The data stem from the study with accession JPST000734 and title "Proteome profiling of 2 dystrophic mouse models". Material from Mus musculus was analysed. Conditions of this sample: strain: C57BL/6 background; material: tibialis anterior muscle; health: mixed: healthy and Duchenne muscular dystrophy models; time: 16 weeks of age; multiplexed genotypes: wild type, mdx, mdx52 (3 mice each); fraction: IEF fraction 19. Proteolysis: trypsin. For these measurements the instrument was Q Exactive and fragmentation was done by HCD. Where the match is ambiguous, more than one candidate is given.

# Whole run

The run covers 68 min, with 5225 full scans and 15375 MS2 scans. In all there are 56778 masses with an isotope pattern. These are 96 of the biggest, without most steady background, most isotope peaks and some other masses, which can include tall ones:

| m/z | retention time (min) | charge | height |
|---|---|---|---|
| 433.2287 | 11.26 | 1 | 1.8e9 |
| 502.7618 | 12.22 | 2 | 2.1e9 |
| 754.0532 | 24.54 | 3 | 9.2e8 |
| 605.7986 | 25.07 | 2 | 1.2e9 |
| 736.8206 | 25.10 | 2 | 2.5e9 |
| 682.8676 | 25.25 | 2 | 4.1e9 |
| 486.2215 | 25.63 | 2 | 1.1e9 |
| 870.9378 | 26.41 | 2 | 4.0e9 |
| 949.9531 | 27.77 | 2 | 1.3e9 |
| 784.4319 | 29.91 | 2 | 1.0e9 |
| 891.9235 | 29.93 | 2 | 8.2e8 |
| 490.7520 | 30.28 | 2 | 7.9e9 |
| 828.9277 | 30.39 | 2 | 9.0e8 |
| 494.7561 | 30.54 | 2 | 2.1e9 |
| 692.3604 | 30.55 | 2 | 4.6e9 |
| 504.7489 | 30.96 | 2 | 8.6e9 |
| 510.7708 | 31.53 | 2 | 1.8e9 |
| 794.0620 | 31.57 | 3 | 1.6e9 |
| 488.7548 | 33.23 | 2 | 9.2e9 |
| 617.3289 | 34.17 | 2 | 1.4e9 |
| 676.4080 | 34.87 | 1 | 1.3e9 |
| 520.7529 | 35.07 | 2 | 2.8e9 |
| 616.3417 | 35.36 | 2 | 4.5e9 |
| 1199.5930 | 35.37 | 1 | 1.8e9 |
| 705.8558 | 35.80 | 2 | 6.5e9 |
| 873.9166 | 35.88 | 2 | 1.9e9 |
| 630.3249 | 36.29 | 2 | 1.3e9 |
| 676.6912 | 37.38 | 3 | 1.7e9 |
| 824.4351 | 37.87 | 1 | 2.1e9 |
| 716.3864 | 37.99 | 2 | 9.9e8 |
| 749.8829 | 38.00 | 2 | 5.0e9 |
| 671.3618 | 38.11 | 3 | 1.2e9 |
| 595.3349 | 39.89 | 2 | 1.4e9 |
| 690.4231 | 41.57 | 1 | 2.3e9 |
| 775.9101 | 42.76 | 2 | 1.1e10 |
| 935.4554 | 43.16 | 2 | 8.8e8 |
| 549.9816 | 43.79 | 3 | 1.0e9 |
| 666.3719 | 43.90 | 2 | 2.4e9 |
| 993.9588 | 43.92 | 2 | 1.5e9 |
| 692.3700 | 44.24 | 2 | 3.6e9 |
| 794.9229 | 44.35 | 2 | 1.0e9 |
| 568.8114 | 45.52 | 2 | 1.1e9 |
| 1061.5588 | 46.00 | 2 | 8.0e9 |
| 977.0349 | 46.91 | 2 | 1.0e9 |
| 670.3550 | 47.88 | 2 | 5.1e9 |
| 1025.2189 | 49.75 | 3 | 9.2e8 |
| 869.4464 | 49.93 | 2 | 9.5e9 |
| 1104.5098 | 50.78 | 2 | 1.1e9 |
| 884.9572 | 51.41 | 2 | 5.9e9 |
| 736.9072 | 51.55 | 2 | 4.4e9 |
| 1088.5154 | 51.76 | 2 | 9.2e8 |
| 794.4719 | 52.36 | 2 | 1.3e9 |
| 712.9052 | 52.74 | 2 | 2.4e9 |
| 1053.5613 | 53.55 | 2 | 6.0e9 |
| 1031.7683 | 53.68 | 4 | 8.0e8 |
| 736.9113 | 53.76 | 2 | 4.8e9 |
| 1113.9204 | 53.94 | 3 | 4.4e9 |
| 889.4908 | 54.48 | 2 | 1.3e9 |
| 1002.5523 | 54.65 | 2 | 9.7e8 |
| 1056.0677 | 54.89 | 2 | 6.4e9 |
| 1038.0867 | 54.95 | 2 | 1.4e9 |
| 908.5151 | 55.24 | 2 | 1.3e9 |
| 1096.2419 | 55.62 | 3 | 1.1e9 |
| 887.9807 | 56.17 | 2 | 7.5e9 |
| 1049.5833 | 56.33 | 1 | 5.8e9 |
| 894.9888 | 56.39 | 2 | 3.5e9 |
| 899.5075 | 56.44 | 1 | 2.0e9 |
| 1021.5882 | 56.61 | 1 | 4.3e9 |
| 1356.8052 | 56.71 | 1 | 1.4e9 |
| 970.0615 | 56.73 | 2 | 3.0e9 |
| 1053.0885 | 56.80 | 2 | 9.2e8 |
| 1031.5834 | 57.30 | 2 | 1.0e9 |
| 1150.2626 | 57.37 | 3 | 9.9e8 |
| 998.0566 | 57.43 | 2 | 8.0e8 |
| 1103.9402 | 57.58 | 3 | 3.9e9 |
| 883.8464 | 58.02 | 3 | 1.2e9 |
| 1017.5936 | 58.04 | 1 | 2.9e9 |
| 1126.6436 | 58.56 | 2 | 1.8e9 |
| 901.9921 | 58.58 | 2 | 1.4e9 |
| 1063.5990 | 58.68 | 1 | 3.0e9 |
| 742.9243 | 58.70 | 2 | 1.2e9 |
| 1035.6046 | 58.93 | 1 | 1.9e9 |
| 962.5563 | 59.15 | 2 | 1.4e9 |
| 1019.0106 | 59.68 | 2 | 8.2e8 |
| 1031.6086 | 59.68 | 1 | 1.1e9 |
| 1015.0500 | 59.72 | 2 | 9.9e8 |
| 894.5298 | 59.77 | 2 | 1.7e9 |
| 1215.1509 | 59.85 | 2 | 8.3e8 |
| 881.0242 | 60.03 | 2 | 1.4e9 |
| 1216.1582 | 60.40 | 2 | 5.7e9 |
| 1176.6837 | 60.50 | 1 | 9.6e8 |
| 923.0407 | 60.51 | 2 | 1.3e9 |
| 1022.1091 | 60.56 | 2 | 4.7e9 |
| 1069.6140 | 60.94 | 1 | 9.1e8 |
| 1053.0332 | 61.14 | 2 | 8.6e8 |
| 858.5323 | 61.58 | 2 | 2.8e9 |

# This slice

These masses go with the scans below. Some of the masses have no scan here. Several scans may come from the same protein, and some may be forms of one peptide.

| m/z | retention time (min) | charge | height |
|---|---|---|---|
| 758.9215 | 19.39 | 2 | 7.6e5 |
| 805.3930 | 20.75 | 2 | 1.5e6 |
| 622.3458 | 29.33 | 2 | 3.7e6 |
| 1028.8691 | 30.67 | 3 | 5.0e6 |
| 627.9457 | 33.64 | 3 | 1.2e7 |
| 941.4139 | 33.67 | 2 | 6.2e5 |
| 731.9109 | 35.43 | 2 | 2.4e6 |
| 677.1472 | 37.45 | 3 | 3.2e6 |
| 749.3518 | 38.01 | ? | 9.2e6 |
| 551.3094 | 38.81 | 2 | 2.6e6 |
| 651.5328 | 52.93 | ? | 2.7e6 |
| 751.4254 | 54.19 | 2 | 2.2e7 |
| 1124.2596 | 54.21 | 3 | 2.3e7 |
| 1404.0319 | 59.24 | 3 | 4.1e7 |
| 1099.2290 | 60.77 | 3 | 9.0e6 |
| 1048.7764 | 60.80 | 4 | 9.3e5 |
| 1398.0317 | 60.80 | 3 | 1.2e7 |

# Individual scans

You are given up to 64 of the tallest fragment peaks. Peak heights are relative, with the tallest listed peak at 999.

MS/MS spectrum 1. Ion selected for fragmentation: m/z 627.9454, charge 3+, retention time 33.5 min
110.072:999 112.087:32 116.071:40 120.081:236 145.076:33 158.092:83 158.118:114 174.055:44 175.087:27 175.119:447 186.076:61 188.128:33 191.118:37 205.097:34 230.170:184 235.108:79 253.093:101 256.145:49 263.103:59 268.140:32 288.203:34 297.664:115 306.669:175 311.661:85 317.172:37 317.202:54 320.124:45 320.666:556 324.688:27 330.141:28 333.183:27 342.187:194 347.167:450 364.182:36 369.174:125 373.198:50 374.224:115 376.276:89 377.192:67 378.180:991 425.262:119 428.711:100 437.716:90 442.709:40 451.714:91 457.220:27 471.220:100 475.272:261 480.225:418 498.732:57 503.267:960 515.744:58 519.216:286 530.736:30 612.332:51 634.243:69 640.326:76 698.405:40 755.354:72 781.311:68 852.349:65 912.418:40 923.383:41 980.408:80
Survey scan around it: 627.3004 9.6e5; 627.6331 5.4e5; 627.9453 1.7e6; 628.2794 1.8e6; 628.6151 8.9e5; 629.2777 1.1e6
Plausible peptides:
  [TMT6plex]-SGEHDFGAAFDGDGDR 0.99
Protein: Phosphoglucomutase-1 (Pgm1, Q9D0F9)
Annotation:
110.072 999 imm. H
112.087 32 imm. R-NH3
116.071 40 unassigned
120.081 236 imm. F
145.076 33 unassigned
158.092 83 y1-NH3
158.118 114 unassigned
174.055 44 unassigned
175.087 27 unassigned
175.119 447 y1
186.076 61 unassigned
188.128 33 unassigned
191.118 37 unassigned
205.097 34 int FG
230.170 184 cleaved tag
235.108 79 int DF-CO
253.093 101 int HD
256.145 49 unassigned
263.103 59 int DF
268.140 32 unassigned
288.203 34 unassigned
297.664 115 unassigned
306.669 175 unassigned
311.661 85 b4-H2O^2+
317.172 37 unassigned
317.202 54 b1
320.124 45 int DFG
320.666 556 b4^2+
324.688 27 unassigned
330.141 28 y3-NH3
333.183 27 unassigned
342.187 194 unassigned
347.167 450 y3
364.182 36 unassigned
369.174 125 b5-H2O^2+
373.198 50 unassigned
374.224 115 b2
376.276 89 unassigned
377.192 67 unassigned
378.180 991 b5^2+
425.262 119 unassigned
428.711 100 unassigned
437.716 90 unassigned
442.709 40 b6-H2O^2+
451.714 91 b6^2+
457.220 27 unassigned
471.220 100 b7-H2O^2+
475.272 261 a3
480.225 418 b7^2+
498.732 57 unassigned
503.267 960 b3
515.744 58 b8^2+
519.216 286 y5
530.736 30 unassigned
612.332 51 a4
634.243 69 y6
640.326 76 b4
698.405 40 unassigned
755.354 72 b5
781.311 68 y7
852.349 65 y8
912.418 40 unassigned
923.383 41 y9
980.408 80 y10

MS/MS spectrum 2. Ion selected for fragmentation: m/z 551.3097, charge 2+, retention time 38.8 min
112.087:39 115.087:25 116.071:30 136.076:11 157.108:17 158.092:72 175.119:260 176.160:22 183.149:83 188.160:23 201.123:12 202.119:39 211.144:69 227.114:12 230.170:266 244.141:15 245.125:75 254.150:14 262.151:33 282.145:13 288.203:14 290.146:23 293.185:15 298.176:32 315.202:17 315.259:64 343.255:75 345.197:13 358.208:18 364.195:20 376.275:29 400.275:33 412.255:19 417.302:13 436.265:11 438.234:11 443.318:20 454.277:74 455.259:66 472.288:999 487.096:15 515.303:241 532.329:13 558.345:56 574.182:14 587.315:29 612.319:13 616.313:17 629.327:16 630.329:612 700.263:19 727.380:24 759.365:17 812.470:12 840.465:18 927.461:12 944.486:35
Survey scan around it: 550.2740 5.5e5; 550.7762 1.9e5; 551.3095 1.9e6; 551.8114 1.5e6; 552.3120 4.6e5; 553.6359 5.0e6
Plausible peptides:
  [TMT6plex]-LGDDPLSR 0.99
Protein: Eukaryotic translation initiation factor 3 subunit A (Eif3a, P23116)
Annotation:
112.087 39 imm. R-NH3
115.087 25 unassigned
116.071 30 unassigned
136.076 11 unassigned
157.108 17 y1-H2O
158.092 72 y1-NH3
175.119 260 y1
176.160 22 unassigned
183.149 83 int PL-CO
188.160 23 unassigned
201.123 12 int LS
202.119 39 unassigned
211.144 69 int PL
227.114 12 unassigned
230.170 266 cleaved tag
244.141 15 y2-H2O
245.125 75 y2-NH3
254.150 14 unassigned
262.151 33 y2
282.145 13 unassigned
288.203 14 unassigned
290.146 23 unassigned
293.185 15 unassigned
298.176 32 int PLS
315.202 17 unassigned
315.259 64 a1
343.255 75 b1
345.197 13 unassigned
358.208 18 y3-NH3
364.195 20 unassigned
376.275 29 unassigned
400.275 33 b2
412.255 19 unassigned
417.302 13 unassigned
436.265 11 unassigned
438.234 11 unassigned
443.318 20 unassigned
454.277 74 y4-H2O
455.259 66 y4-NH3
472.288 999 y4
487.096 15 unassigned
515.303 241 b3
532.329 13 unassigned
558.345 56 unassigned
574.182 14 unassigned
587.315 29 y5
612.319 13 b4-H2O
616.313 17 unassigned
629.327 16 unassigned
630.329 612 b4
700.263 19 unassigned
727.380 24 b5
759.365 17 y7
812.470 12 a6
840.465 18 b6
927.461 12 unassigned
944.486 35 unassigned

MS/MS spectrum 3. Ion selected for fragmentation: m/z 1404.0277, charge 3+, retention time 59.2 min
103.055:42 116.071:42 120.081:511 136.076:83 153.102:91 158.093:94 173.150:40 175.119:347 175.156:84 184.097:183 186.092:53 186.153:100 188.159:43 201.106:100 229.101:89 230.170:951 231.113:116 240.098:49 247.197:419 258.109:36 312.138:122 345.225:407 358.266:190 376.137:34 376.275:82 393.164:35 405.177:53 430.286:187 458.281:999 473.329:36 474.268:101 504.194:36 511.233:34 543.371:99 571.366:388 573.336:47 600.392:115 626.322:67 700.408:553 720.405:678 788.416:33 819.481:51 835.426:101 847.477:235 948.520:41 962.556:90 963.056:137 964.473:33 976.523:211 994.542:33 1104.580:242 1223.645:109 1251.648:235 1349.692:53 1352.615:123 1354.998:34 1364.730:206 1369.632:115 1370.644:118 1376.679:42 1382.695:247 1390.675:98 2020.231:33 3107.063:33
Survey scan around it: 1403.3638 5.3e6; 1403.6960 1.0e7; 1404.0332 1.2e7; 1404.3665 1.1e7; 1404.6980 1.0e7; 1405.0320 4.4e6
Plausible peptides:
  [TMT6plex]-K[Succinyl]IEFEQFLPM[Oxidation]MQAISN[Deamidated]NK[TMT6plex]DQGGYEDFVEGLR with an M+1 precursor 0.25
  [TMT6plex]-K[Succinyl]IEFEQFLPM[Oxidation]MQAISNNK[TMT6plex]DQGGYEDFVEGLR with an M+2 precursor 0.20
  [TMT6plex]-K[Succinyl]IEFEQFLPM[Oxidation]MQAISNN[Deamidated]K[TMT6plex]DQGGYEDFVEGLR with an M+1 precursor 0.20
  [TMT6plex]-K[Succinyl]IEFEQFLPMM[Oxidation]QAISNNK[TMT6plex]DQGGYEDFVEGLR with an M+2 precursor 0.15
Protein: Myosin light chain 1/3, skeletal muscle isoform (Myl1, P05977), if the peptide is right
Annotation under the best match:
103.055 42 unassigned
116.071 42 unassigned
120.081 511 imm. F
136.076 83 imm. Y
153.102 91 unassigned
158.093 94 y1-NH3
173.150 40 unassigned
175.119 347 y1
175.156 84 unassigned
184.097 183 unassigned
186.092 53 unassigned
186.153 100 unassigned
188.159 43 unassigned
201.106 100 unassigned
229.101 89 unassigned
230.170 951 cleaved tag
231.113 116 unassigned
240.098 49 int EQ-H2O
247.197 419 unassigned
258.109 36 int EQ
312.138 122 unassigned
345.225 407 y3
358.266 190 unassigned
376.137 34 int PM[Oxidation]M
376.275 82 unassigned
393.164 35 unassigned
405.177 53 int FEQ
430.286 187 a1
458.281 999 b1
473.329 36 unassigned
474.268 101 y4
504.194 36 int PM[Oxidation]MQ
511.233 34 unassigned
543.371 99 a2
571.366 388 b2
573.336 47 y5
600.392 115 unassigned
626.322 67 b7^2+
700.408 553 b3
720.405 678 y6
788.416 33 unassigned
819.481 51 a4
835.426 101 y7
847.477 235 b4
948.520 41 a5
962.556 90 unassigned
963.056 137 unassigned
964.473 33 y8
976.523 211 b5
994.542 33 unassigned
1104.580 242 b6
1223.645 109 a7
1251.648 235 b7
1349.692 53 unassigned
1352.615 123 y12-NH3
1354.998 34 unassigned
1364.730 206 b8
1369.632 115 y12
1370.644 118 y12 13C
1376.679 42 unassigned
1382.695 247 unassigned
1390.675 98 unassigned
2020.231 33 unassigned
3107.063 33 unassigned

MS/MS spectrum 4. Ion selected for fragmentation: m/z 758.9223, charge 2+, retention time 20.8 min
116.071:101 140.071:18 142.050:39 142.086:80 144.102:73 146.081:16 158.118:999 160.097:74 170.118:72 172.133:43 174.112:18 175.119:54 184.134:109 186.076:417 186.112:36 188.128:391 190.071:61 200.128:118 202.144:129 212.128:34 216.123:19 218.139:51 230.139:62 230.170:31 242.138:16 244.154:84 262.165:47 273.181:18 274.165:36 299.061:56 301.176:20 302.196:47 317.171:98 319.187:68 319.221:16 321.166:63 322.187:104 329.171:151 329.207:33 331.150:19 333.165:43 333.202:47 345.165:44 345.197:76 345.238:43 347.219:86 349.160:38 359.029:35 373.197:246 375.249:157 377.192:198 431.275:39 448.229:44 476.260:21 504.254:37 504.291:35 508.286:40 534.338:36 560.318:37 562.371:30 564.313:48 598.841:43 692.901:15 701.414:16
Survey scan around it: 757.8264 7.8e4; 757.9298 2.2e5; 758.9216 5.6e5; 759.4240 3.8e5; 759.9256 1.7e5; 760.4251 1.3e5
Plausible peptides: no peptide assigned

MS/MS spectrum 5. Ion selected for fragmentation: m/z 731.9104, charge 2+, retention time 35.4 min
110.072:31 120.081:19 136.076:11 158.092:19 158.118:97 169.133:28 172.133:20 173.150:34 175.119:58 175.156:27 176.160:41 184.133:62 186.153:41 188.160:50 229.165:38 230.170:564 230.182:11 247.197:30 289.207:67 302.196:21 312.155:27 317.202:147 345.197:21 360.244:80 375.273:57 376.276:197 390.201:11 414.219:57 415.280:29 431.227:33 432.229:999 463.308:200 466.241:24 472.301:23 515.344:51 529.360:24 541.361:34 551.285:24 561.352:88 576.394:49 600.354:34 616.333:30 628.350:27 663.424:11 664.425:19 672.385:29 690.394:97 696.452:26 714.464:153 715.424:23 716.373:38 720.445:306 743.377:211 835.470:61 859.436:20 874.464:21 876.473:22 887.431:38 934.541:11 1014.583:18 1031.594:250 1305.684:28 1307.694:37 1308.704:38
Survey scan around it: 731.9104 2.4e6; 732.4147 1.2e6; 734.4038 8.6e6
Plausible peptides:
  [TMT6plex]-SDPVDGSISK[TMT6plex] 0.99
Protein: Phosphoglucomutase-1 (Pgm1, Q9D0F9)
Annotation:
110.072 31 unassigned
120.081 19 unassigned
136.076 11 unassigned
158.092 19 unassigned
158.118 97 unassigned
169.133 28 unassigned
172.133 20 unassigned
173.150 34 unassigned
175.119 58 unassigned
175.156 27 unassigned
176.160 41 unassigned
184.133 62 unassigned
186.153 41 unassigned
188.160 50 unassigned
229.165 38 unassigned
230.170 564 cleaved tag
230.182 11 unassigned
247.197 30 unassigned
289.207 67 a1
302.196 21 unassigned
312.155 27 int DPV
317.202 147 b1
345.197 21 unassigned
360.244 80 unassigned
375.273 57 unassigned
376.276 197 y1
390.201 11 unassigned
414.219 57 b2-H2O
415.280 29 unassigned
431.227 33 unassigned
432.229 999 b2
463.308 200 y2
466.241 24 unassigned
472.301 23 unassigned
515.344 51 unassigned
529.360 24 unassigned
541.361 34 unassigned
551.285 24 unassigned
561.352 88 unassigned
576.394 49 y3
600.354 34 a4
616.333 30 unassigned
628.350 27 b4
663.424 11 y4
664.425 19 unassigned
672.385 29 unassigned
690.394 97 unassigned
696.452 26 unassigned
714.464 153 unassigned
715.424 23 unassigned
716.373 38 unassigned
720.445 306 y5
743.377 211 b5
835.470 61 y6
859.436 20 a7
874.464 21 unassigned
876.473 22 unassigned
887.431 38 b7
934.541 11 y7
1014.583 18 unassigned
1031.594 250 y8
1305.684 28 unassigned
1307.694 37 unassigned
1308.704 38 unassigned

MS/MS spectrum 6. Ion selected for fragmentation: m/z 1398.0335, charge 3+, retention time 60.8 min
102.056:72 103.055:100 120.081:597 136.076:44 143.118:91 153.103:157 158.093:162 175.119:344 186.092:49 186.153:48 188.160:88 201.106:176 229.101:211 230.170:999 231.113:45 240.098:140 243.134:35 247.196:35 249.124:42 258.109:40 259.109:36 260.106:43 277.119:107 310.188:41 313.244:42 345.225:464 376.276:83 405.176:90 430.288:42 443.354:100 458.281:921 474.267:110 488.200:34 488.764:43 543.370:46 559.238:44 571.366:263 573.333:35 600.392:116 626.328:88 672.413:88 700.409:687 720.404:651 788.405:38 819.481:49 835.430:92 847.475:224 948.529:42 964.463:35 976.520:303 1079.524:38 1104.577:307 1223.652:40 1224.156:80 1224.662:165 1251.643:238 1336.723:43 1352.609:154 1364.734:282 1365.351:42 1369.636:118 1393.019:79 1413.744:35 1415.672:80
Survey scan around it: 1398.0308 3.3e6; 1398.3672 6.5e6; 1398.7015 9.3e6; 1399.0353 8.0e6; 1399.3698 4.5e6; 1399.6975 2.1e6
Plausible peptides:
  [TMT6plex]-K[Succinyl]IEFEQFLPMMQAISNNK[TMT6plex]DQGGYEDFVEGLR 0.90
Protein: Myosin light chain 1/3, skeletal muscle isoform (Myl1, P05977)
Annotation:
102.056 72 imm. E
103.055 100 unassigned
120.081 597 imm. F
136.076 44 imm. Y
143.118 91 unassigned
153.103 157 unassigned
158.093 162 y1-NH3
175.119 344 y1
186.092 49 unassigned
186.153 48 unassigned
188.160 88 unassigned
201.106 176 int PM-CO
229.101 211 int PM
230.170 999 cleaved tag
231.113 45 unassigned
240.098 140 int EQ-H2O
243.134 35 int IE
247.196 35 unassigned
249.124 42 int EF-CO
258.109 40 int EQ
259.109 36 int EF-H2O
260.106 43 int MQ
277.119 107 int EF
310.188 41 unassigned
313.244 42 unassigned
345.225 464 y3
376.276 83 unassigned
405.176 90 int FEQ
430.288 42 a1
443.354 100 unassigned
458.281 921 b1
474.267 110 y4
488.200 34 int PMMQ
488.764 43 b5^2+
543.370 46 a2
559.238 44 int PMMQA
571.366 263 b2
573.333 35 y5
600.392 116 unassigned
626.328 88 b7^2+
672.413 88 a3
700.409 687 b3
720.404 651 y6
788.405 38 b10-NH3^2+
819.481 49 a4
835.430 92 y7
847.475 224 b4
948.529 42 a5
964.463 35 unassigned
976.520 303 b5
1079.524 38 unassigned
1104.577 307 b6
1223.652 40 a7
1224.156 80 unassigned
1224.662 165 unassigned
1251.643 238 b7
1336.723 43 unassigned
1352.609 154 y12-NH3
1364.734 282 b8
1365.351 42 unassigned
1369.636 118 y12
1393.019 79 unassigned
1413.744 35 unassigned
1415.672 80 unassigned

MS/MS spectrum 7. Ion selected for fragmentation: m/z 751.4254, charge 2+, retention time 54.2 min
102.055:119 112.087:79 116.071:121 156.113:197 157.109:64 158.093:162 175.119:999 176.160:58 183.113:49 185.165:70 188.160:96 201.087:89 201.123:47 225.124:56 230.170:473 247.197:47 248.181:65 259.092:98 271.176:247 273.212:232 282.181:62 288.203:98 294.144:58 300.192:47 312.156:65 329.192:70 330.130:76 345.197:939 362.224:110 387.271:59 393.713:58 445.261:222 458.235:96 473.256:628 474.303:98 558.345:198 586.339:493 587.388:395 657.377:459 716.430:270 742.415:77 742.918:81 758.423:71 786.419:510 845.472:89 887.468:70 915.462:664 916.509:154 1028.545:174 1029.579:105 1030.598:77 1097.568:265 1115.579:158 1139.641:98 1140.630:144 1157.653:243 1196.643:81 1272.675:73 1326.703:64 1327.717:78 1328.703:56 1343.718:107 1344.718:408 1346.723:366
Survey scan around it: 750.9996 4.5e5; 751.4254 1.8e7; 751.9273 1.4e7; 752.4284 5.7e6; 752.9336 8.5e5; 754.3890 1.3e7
Plausible peptides:
  [TMT6plex]-DQLAEELSVLR 0.99
Protein: Golgin subfamily A member 4 (Golga4, Q91VW5)
Annotation:
102.055 119 imm. E
112.087 79 imm. R-NH3
116.071 121 unassigned
156.113 197 unassigned
157.109 64 y1-H2O
158.093 162 y1-NH3
175.119 999 y1
176.160 58 unassigned
183.113 49 int LS-H2O
185.165 70 unassigned
188.160 96 unassigned
201.087 89 int AE
201.123 47 int LS
225.124 56 unassigned
230.170 473 cleaved tag
247.197 47 unassigned
248.181 65 unassigned
259.092 98 int EE
271.176 247 y2-NH3
273.212 232 unassigned
282.181 62 int LSV-H2O
288.203 98 y2
294.144 58 unassigned
300.192 47 int LSV
312.156 65 unassigned
329.192 70 unassigned
330.130 76 int AEE
345.197 939 b1
362.224 110 unassigned
387.271 59 y3
393.713 58 unassigned
445.261 222 a2
458.235 96 unassigned
473.256 628 b2
474.303 98 y4
558.345 198 a3
586.339 493 b3
587.388 395 y5
657.377 459 b4
716.430 270 y6
742.415 77 prec-H2O^2+
742.918 81 prec-NH3^2+
758.423 71 a5
786.419 510 b5
845.472 89 y7
887.468 70 a6
915.462 664 b6
916.509 154 y8
1028.545 174 b7
1029.579 105 unassigned
1030.598 77 unassigned
1097.568 265 b8-H2O
1115.579 158 b8
1139.641 98 y10-H2O
1140.630 144 y10-NH3
1157.653 243 y10
1196.643 81 b9-H2O
1272.675 73 unassigned
1326.703 64 unassigned
1327.717 78 unassigned
1328.703 56 unassigned
1343.718 107 unassigned
1344.718 408 unassigned
1346.723 366 unassigned

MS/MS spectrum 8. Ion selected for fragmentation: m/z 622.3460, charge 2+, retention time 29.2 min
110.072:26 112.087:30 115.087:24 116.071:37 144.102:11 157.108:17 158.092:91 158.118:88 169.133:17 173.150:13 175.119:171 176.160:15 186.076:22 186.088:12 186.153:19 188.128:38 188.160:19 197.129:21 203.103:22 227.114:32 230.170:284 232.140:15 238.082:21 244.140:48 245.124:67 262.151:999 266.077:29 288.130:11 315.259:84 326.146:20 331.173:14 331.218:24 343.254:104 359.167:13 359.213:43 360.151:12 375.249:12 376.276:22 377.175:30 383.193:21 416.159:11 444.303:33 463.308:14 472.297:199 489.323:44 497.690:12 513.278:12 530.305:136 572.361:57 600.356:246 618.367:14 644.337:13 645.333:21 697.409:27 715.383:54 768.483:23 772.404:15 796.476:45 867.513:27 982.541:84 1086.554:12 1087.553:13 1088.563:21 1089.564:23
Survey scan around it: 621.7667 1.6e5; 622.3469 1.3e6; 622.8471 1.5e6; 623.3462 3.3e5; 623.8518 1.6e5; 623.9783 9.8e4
Plausible peptides:
  [TMT6plex]-IEQPVAN[Deamidated]SR 0.99
Protein: Isoform 3 of Titin (Ttn, A2ASS6-3)
Annotation:
110.072 26 unassigned
112.087 30 imm. R-NH3
115.087 24 unassigned
116.071 37 unassigned
144.102 11 unassigned
157.108 17 y1-H2O
158.092 91 y1-NH3
158.118 88 unassigned
169.133 17 int PV-CO
173.150 13 unassigned
175.119 171 y1
176.160 15 unassigned
186.076 22 unassigned
186.088 12 unassigned
186.153 19 unassigned
188.128 38 unassigned
188.160 19 unassigned
197.129 21 int PV
203.103 22 unassigned
227.114 32 unassigned
230.170 284 cleaved tag
232.140 15 unassigned
238.082 21 unassigned
244.140 48 y2-H2O
245.124 67 y2-NH3
262.151 999 y2
266.077 29 unassigned
288.130 11 unassigned
315.259 84 a1
326.146 20 unassigned
331.173 14 unassigned
331.218 24 unassigned
343.254 104 b1
359.167 13 y3-H2O
359.213 43 unassigned
360.151 12 y3-NH3
375.249 12 unassigned
376.276 22 unassigned
377.175 30 y3
383.193 21 int PVAN[Deamidated]
416.159 11 unassigned
444.303 33 a2
463.308 14 unassigned
472.297 199 b2
489.323 44 unassigned
497.690 12 unassigned
513.278 12 unassigned
530.305 136 unassigned
572.361 57 a3
600.356 246 b3
618.367 14 unassigned
644.337 13 y6
645.333 21 unassigned
697.409 27 b4
715.383 54 unassigned
768.483 23 a5
772.404 15 unassigned
796.476 45 b5
867.513 27 b6
982.541 84 b7
1086.554 12 unassigned
1087.553 13 unassigned
1088.563 21 unassigned
1089.564 23 unassigned

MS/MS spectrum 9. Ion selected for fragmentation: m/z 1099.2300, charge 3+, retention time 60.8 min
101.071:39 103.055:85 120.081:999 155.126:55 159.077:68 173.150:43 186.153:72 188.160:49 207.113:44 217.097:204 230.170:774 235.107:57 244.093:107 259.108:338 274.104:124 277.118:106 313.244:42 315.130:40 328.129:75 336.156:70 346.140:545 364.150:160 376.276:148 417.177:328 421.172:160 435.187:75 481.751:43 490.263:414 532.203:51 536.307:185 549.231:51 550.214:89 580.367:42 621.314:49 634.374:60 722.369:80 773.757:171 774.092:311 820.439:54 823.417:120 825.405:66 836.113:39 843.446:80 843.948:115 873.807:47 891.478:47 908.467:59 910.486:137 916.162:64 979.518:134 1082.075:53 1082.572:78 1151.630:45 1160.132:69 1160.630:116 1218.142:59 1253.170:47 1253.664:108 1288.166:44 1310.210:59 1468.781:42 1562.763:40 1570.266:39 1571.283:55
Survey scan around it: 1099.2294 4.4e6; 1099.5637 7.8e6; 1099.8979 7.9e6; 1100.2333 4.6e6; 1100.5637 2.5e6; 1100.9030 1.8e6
Plausible peptides:
  [Acetyl]-SFSADQIADFK[TMT6plex]EAFLLFDRTGEC[Carbamidomethyl]K[TMT6plex] 0.99
Protein: a variant or close relative of Myosin light chain 1/3, skeletal muscle isoform (Myl1, P05977)
Annotation:
101.071 39 imm. Q
103.055 85 unassigned
120.081 999 imm. F
155.126 55 unassigned
159.077 68 int SA
173.150 43 unassigned
186.153 72 unassigned
188.160 49 unassigned
207.113 44 int FS-CO
217.097 204 int FS-H2O
230.170 774 cleaved tag
235.107 57 int FS
244.093 107 int DQ
259.108 338 b2-H2O
274.104 124 int SAD
277.118 106 b2
313.244 42 unassigned
315.130 40 int ADQ
328.129 75 unassigned
336.156 70 a3
346.140 545 b3-H2O
364.150 160 b3
376.276 148 y1
417.177 328 b4-H2O
421.172 160 int FSAD
435.187 75 b4
481.751 43 y6-NH3^2+
490.263 414 y6^2+
532.203 51 b5-H2O
536.307 185 y2
549.231 51 unassigned
550.214 89 b5
580.367 42 unassigned
621.314 49 y8^2+
634.374 60 int FK[TMT6plex]E
722.369 80 y4
773.757 171 unassigned
774.092 311 unassigned
820.439 54 unassigned
823.417 120 y5
825.405 66 unassigned
836.113 39 unassigned
843.446 80 y12^2+
843.948 115 y12^2+ 13C
873.807 47 unassigned
891.478 47 unassigned
908.467 59 unassigned
910.486 137 unassigned
916.162 64 unassigned
979.518 134 y6
1082.075 53 unassigned
1082.572 78 unassigned
1151.630 45 unassigned
1160.132 69 y15^2+
1160.630 116 y15^2+ 13C
1218.142 59 unassigned
1253.170 47 y17^2+
1253.664 108 y17^2+ 13C
1288.166 44 unassigned
1310.210 59 unassigned
1468.781 42 unassigned
1562.763 40 unassigned
1570.266 39 unassigned
1571.283 55 unassigned

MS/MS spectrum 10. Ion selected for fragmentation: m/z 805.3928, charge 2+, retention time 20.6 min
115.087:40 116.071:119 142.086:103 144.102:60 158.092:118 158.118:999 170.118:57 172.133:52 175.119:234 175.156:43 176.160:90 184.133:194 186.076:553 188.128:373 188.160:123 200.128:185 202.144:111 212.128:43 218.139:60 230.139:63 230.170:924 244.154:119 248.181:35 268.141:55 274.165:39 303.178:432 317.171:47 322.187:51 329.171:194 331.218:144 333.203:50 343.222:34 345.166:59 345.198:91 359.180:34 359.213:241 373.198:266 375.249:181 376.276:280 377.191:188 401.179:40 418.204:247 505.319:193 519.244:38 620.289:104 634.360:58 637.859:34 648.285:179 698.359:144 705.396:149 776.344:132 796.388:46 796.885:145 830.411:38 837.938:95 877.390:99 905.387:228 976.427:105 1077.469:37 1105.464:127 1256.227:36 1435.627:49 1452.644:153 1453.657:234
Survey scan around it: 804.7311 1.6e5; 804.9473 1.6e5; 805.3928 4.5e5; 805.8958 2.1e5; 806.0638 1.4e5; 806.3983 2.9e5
Plausible peptides:
  [TMT6plex]-EC[Carbamidomethyl]EQEAEEK[TMT6plex] 0.99
Protein: Golgin subfamily A member 4 (Golga4, Q91VW5)
Annotation:
115.087 40 unassigned
116.071 119 unassigned
142.086 103 unassigned
144.102 60 unassigned
158.092 118 unassigned
158.118 999 unassigned
170.118 57 unassigned
172.133 52 unassigned
175.119 234 unassigned
175.156 43 unassigned
176.160 90 unassigned
184.133 194 unassigned
186.076 553 unassigned
188.128 373 unassigned
188.160 123 unassigned
200.128 185 unassigned
202.144 111 unassigned
212.128 43 unassigned
218.139 60 unassigned
230.139 63 unassigned
230.170 924 cleaved tag
244.154 119 unassigned
248.181 35 unassigned
268.141 55 unassigned
274.165 39 unassigned
303.178 432 unassigned
317.171 47 unassigned
322.187 51 unassigned
329.171 194 unassigned
331.218 144 a1
333.203 50 unassigned
343.222 34 unassigned
345.166 59 unassigned
345.198 91 unassigned
359.180 34 unassigned
359.213 241 b1
373.198 266 unassigned
375.249 181 unassigned
376.276 280 y1
377.191 188 unassigned
401.179 40 unassigned
418.204 247 unassigned
505.319 193 y2
519.244 38 b2
620.289 104 a3
634.360 58 y3
637.859 34 unassigned
648.285 179 b3
698.359 144 unassigned
705.396 149 y4
776.344 132 b4
796.388 46 prec-H2O^2+
796.885 145 prec-NH3^2+
830.411 38 unassigned
837.938 95 unassigned
877.390 99 a5
905.387 228 b5
976.427 105 b6
1077.469 37 a7
1105.464 127 b7
1256.227 36 unassigned
1435.627 49 unassigned
1452.644 153 unassigned
1453.657 234 unassigned

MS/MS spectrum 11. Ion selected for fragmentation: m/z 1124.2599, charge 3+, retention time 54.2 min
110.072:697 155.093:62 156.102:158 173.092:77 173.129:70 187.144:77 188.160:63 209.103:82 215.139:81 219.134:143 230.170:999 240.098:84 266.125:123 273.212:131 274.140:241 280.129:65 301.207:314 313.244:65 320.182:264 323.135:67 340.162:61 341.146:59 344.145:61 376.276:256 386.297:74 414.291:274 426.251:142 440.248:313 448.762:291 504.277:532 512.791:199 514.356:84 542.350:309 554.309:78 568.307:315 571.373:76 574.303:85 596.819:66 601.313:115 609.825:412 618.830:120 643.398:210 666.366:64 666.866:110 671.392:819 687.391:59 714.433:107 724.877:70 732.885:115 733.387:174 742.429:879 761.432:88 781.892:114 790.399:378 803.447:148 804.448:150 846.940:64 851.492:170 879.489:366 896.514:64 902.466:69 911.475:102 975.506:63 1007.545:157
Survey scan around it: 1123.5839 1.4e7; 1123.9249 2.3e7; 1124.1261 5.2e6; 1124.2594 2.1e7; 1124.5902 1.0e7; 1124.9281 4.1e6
Plausible peptides:
  [TMT6plex]-ALQEAHQQTLDDLQAEEDK[Succinyl]VNSLSK[TMT6plex] with an M+2 precursor 0.80
Protein: Myosin-3 (Myh3, P13541), if the peptide is right
Annotation:
110.072 697 imm. H
155.093 62 unassigned
156.102 158 unassigned
173.092 77 unassigned
173.129 70 unassigned
187.144 77 int TL-CO
188.160 63 unassigned
209.103 82 int AH
215.139 81 int TL
219.134 143 unassigned
230.170 999 cleaved tag
240.098 84 unassigned
266.125 123 int HQ
273.212 131 a1
274.140 241 unassigned
280.129 65 unassigned
301.207 314 b1
313.244 65 unassigned
320.182 264 unassigned
323.135 67 unassigned
340.162 61 unassigned
341.146 59 unassigned
344.145 61 int DK[Succinyl]
376.276 256 y1
386.297 74 a2
414.291 274 b2
426.251 142 unassigned
440.248 313 b6^2+
448.762 291 unassigned
504.277 532 b7^2+
512.791 199 unassigned
514.356 84 a3
542.350 309 b3
554.309 78 unassigned
568.307 315 b8^2+
571.373 76 unassigned
574.303 85 unassigned
596.819 66 unassigned
601.313 115 unassigned
609.825 412 b9-H2O^2+
618.830 120 b9^2+
643.398 210 a4
666.366 64 b10-H2O^2+
666.866 110 b10-H2O^2+ 13C
671.392 819 b4
687.391 59 unassigned
714.433 107 a5
724.877 70 unassigned
732.885 115 b11^2+
733.387 174 b11^2+ 13C
742.429 879 b5
761.432 88 unassigned
781.892 114 b12-NH3^2+
790.399 378 b12^2+
803.447 148 unassigned
804.448 150 unassigned
846.940 64 b13^2+
851.492 170 a6
879.489 366 b6
896.514 64 unassigned
902.466 69 b14-NH3^2+
911.475 102 unassigned
975.506 63 unassigned
1007.545 157 b7

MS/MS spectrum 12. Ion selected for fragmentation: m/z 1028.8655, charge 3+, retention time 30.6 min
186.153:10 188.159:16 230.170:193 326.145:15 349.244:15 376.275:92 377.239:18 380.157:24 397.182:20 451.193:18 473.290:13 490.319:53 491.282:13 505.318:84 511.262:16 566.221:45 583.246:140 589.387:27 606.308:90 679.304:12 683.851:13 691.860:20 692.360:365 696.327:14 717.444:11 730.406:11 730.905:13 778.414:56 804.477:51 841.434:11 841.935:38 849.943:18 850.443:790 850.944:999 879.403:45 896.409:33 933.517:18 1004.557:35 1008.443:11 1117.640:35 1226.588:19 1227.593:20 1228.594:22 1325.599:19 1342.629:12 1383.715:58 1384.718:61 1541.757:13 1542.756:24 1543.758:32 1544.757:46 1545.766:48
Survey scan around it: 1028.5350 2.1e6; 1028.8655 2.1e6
Plausible peptides:
  [TMT6plex]-K[Succinyl]AQHELEEAEERADIAESQVNK[TMT6plex] with an M+2 precursor 0.40
Protein: Myosin-3 (Myh3, P13541), if the peptide is right
Annotation:
186.153 10 unassigned
188.159 16 unassigned
230.170 193 cleaved tag
326.145 15 unassigned
349.244 15 unassigned
376.275 92 y1
377.239 18 unassigned
380.157 24 unassigned
397.182 20 unassigned
451.193 18 unassigned
473.290 13 y2-NH3
490.319 53 y2
491.282 13 unassigned
505.318 84 unassigned
511.262 16 unassigned
566.221 45 unassigned
583.246 140 unassigned
589.387 27 y3
606.308 90 unassigned
679.304 12 unassigned
683.851 13 unassigned
691.860 20 unassigned
692.360 365 unassigned
696.327 14 unassigned
717.444 11 y4
730.406 11 y11^2+
730.905 13 y11^2+ 13C
778.414 56 unassigned
804.477 51 y5
841.434 11 unassigned
841.935 38 unassigned
849.943 18 unassigned
850.443 790 y13-H2O^2+
850.944 999 y13-H2O^2+ 13C
879.403 45 unassigned
896.409 33 unassigned
933.517 18 y6
1004.557 35 y7
1008.443 11 unassigned
1117.640 35 y8
1226.588 19 unassigned
1227.593 20 unassigned
1228.594 22 unassigned
1325.599 19 unassigned
1342.629 12 unassigned
1383.715 58 unassigned
1384.718 61 unassigned
1541.757 13 unassigned
1542.756 24 unassigned
1543.758 32 unassigned
1544.757 46 unassigned
1545.766 48 unassigned

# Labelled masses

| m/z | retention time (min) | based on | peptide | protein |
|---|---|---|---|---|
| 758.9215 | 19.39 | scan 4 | unknown | - |
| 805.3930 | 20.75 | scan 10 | [TMT6plex]-EC[Carbamidomethyl]EQEAEEK[TMT6plex] | Golga4 |
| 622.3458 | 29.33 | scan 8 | [TMT6plex]-IEQPVAN[Deamidated]SR | Ttn |
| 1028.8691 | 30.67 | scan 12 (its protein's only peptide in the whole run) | [TMT6plex]-K[Succinyl]AQHELEEAEERADIAESQVNK[TMT6plex] with an M+2 precursor (only a guess) | Myh3, if the peptide is right (rests on one peptide) |
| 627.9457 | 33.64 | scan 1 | [TMT6plex]-SGEHDFGAAFDGDGDR | Pgm1 |
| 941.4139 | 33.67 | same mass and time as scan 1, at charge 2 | [TMT6plex]-SGEHDFGAAFDGDGDR | Pgm1 |
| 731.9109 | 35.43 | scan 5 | [TMT6plex]-SDPVDGSISK[TMT6plex] | Pgm1 |
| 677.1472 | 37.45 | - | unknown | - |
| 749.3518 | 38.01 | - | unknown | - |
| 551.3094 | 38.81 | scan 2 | [TMT6plex]-LGDDPLSR | Eif3a |
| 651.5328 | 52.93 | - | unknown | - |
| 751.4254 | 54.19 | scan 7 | [TMT6plex]-DQLAEELSVLR | Golga4 |
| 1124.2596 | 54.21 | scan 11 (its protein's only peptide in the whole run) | [TMT6plex]-ALQEAHQQTLDDLQAEEDK[Succinyl]VNSLSK[TMT6plex] with an M+2 precursor (uncertain) | Myh3, if the peptide is right (rests on one peptide) |
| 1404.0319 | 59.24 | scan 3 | [TMT6plex]-K[Succinyl]IEFEQFLPM[Oxidation]MQAISN[Deamidated]NK[TMT6plex]DQGGYEDFVEGLR with an M+1 precursor (only a guess) | Myl1, if the peptide is right |
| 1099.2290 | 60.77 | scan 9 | [Acetyl]-SFSADQIADFK[TMT6plex]EAFLLFDRTGEC[Carbamidomethyl]K[TMT6plex] | a variant or close relative of Myl1 |
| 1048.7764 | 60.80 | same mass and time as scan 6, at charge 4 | [TMT6plex]-K[Succinyl]IEFEQFLPMMQAISNNK[TMT6plex]DQGGYEDFVEGLR | Myl1 |
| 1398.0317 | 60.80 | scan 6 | [TMT6plex]-K[Succinyl]IEFEQFLPMMQAISNNK[TMT6plex]DQGGYEDFVEGLR | Myl1 |

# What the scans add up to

- Scans 1 and 5: 2 peptides of Phosphoglucomutase-1 (Pgm1, Q9D0F9). These scans cover residues 278-293 and 477-486 of its 562 residues.
- Scans 6 and 9: 2 peptides of Myosin light chain 1/3, skeletal muscle isoform (Myl1, P05977) or of its close relatives. Scan 3 may belong here too.
- Scans 7 and 10: 2 peptides of Golgin subfamily A member 4 (Golga4, Q91VW5). These scans cover residues 721-731 and 1981-1989 of its 2238 residues.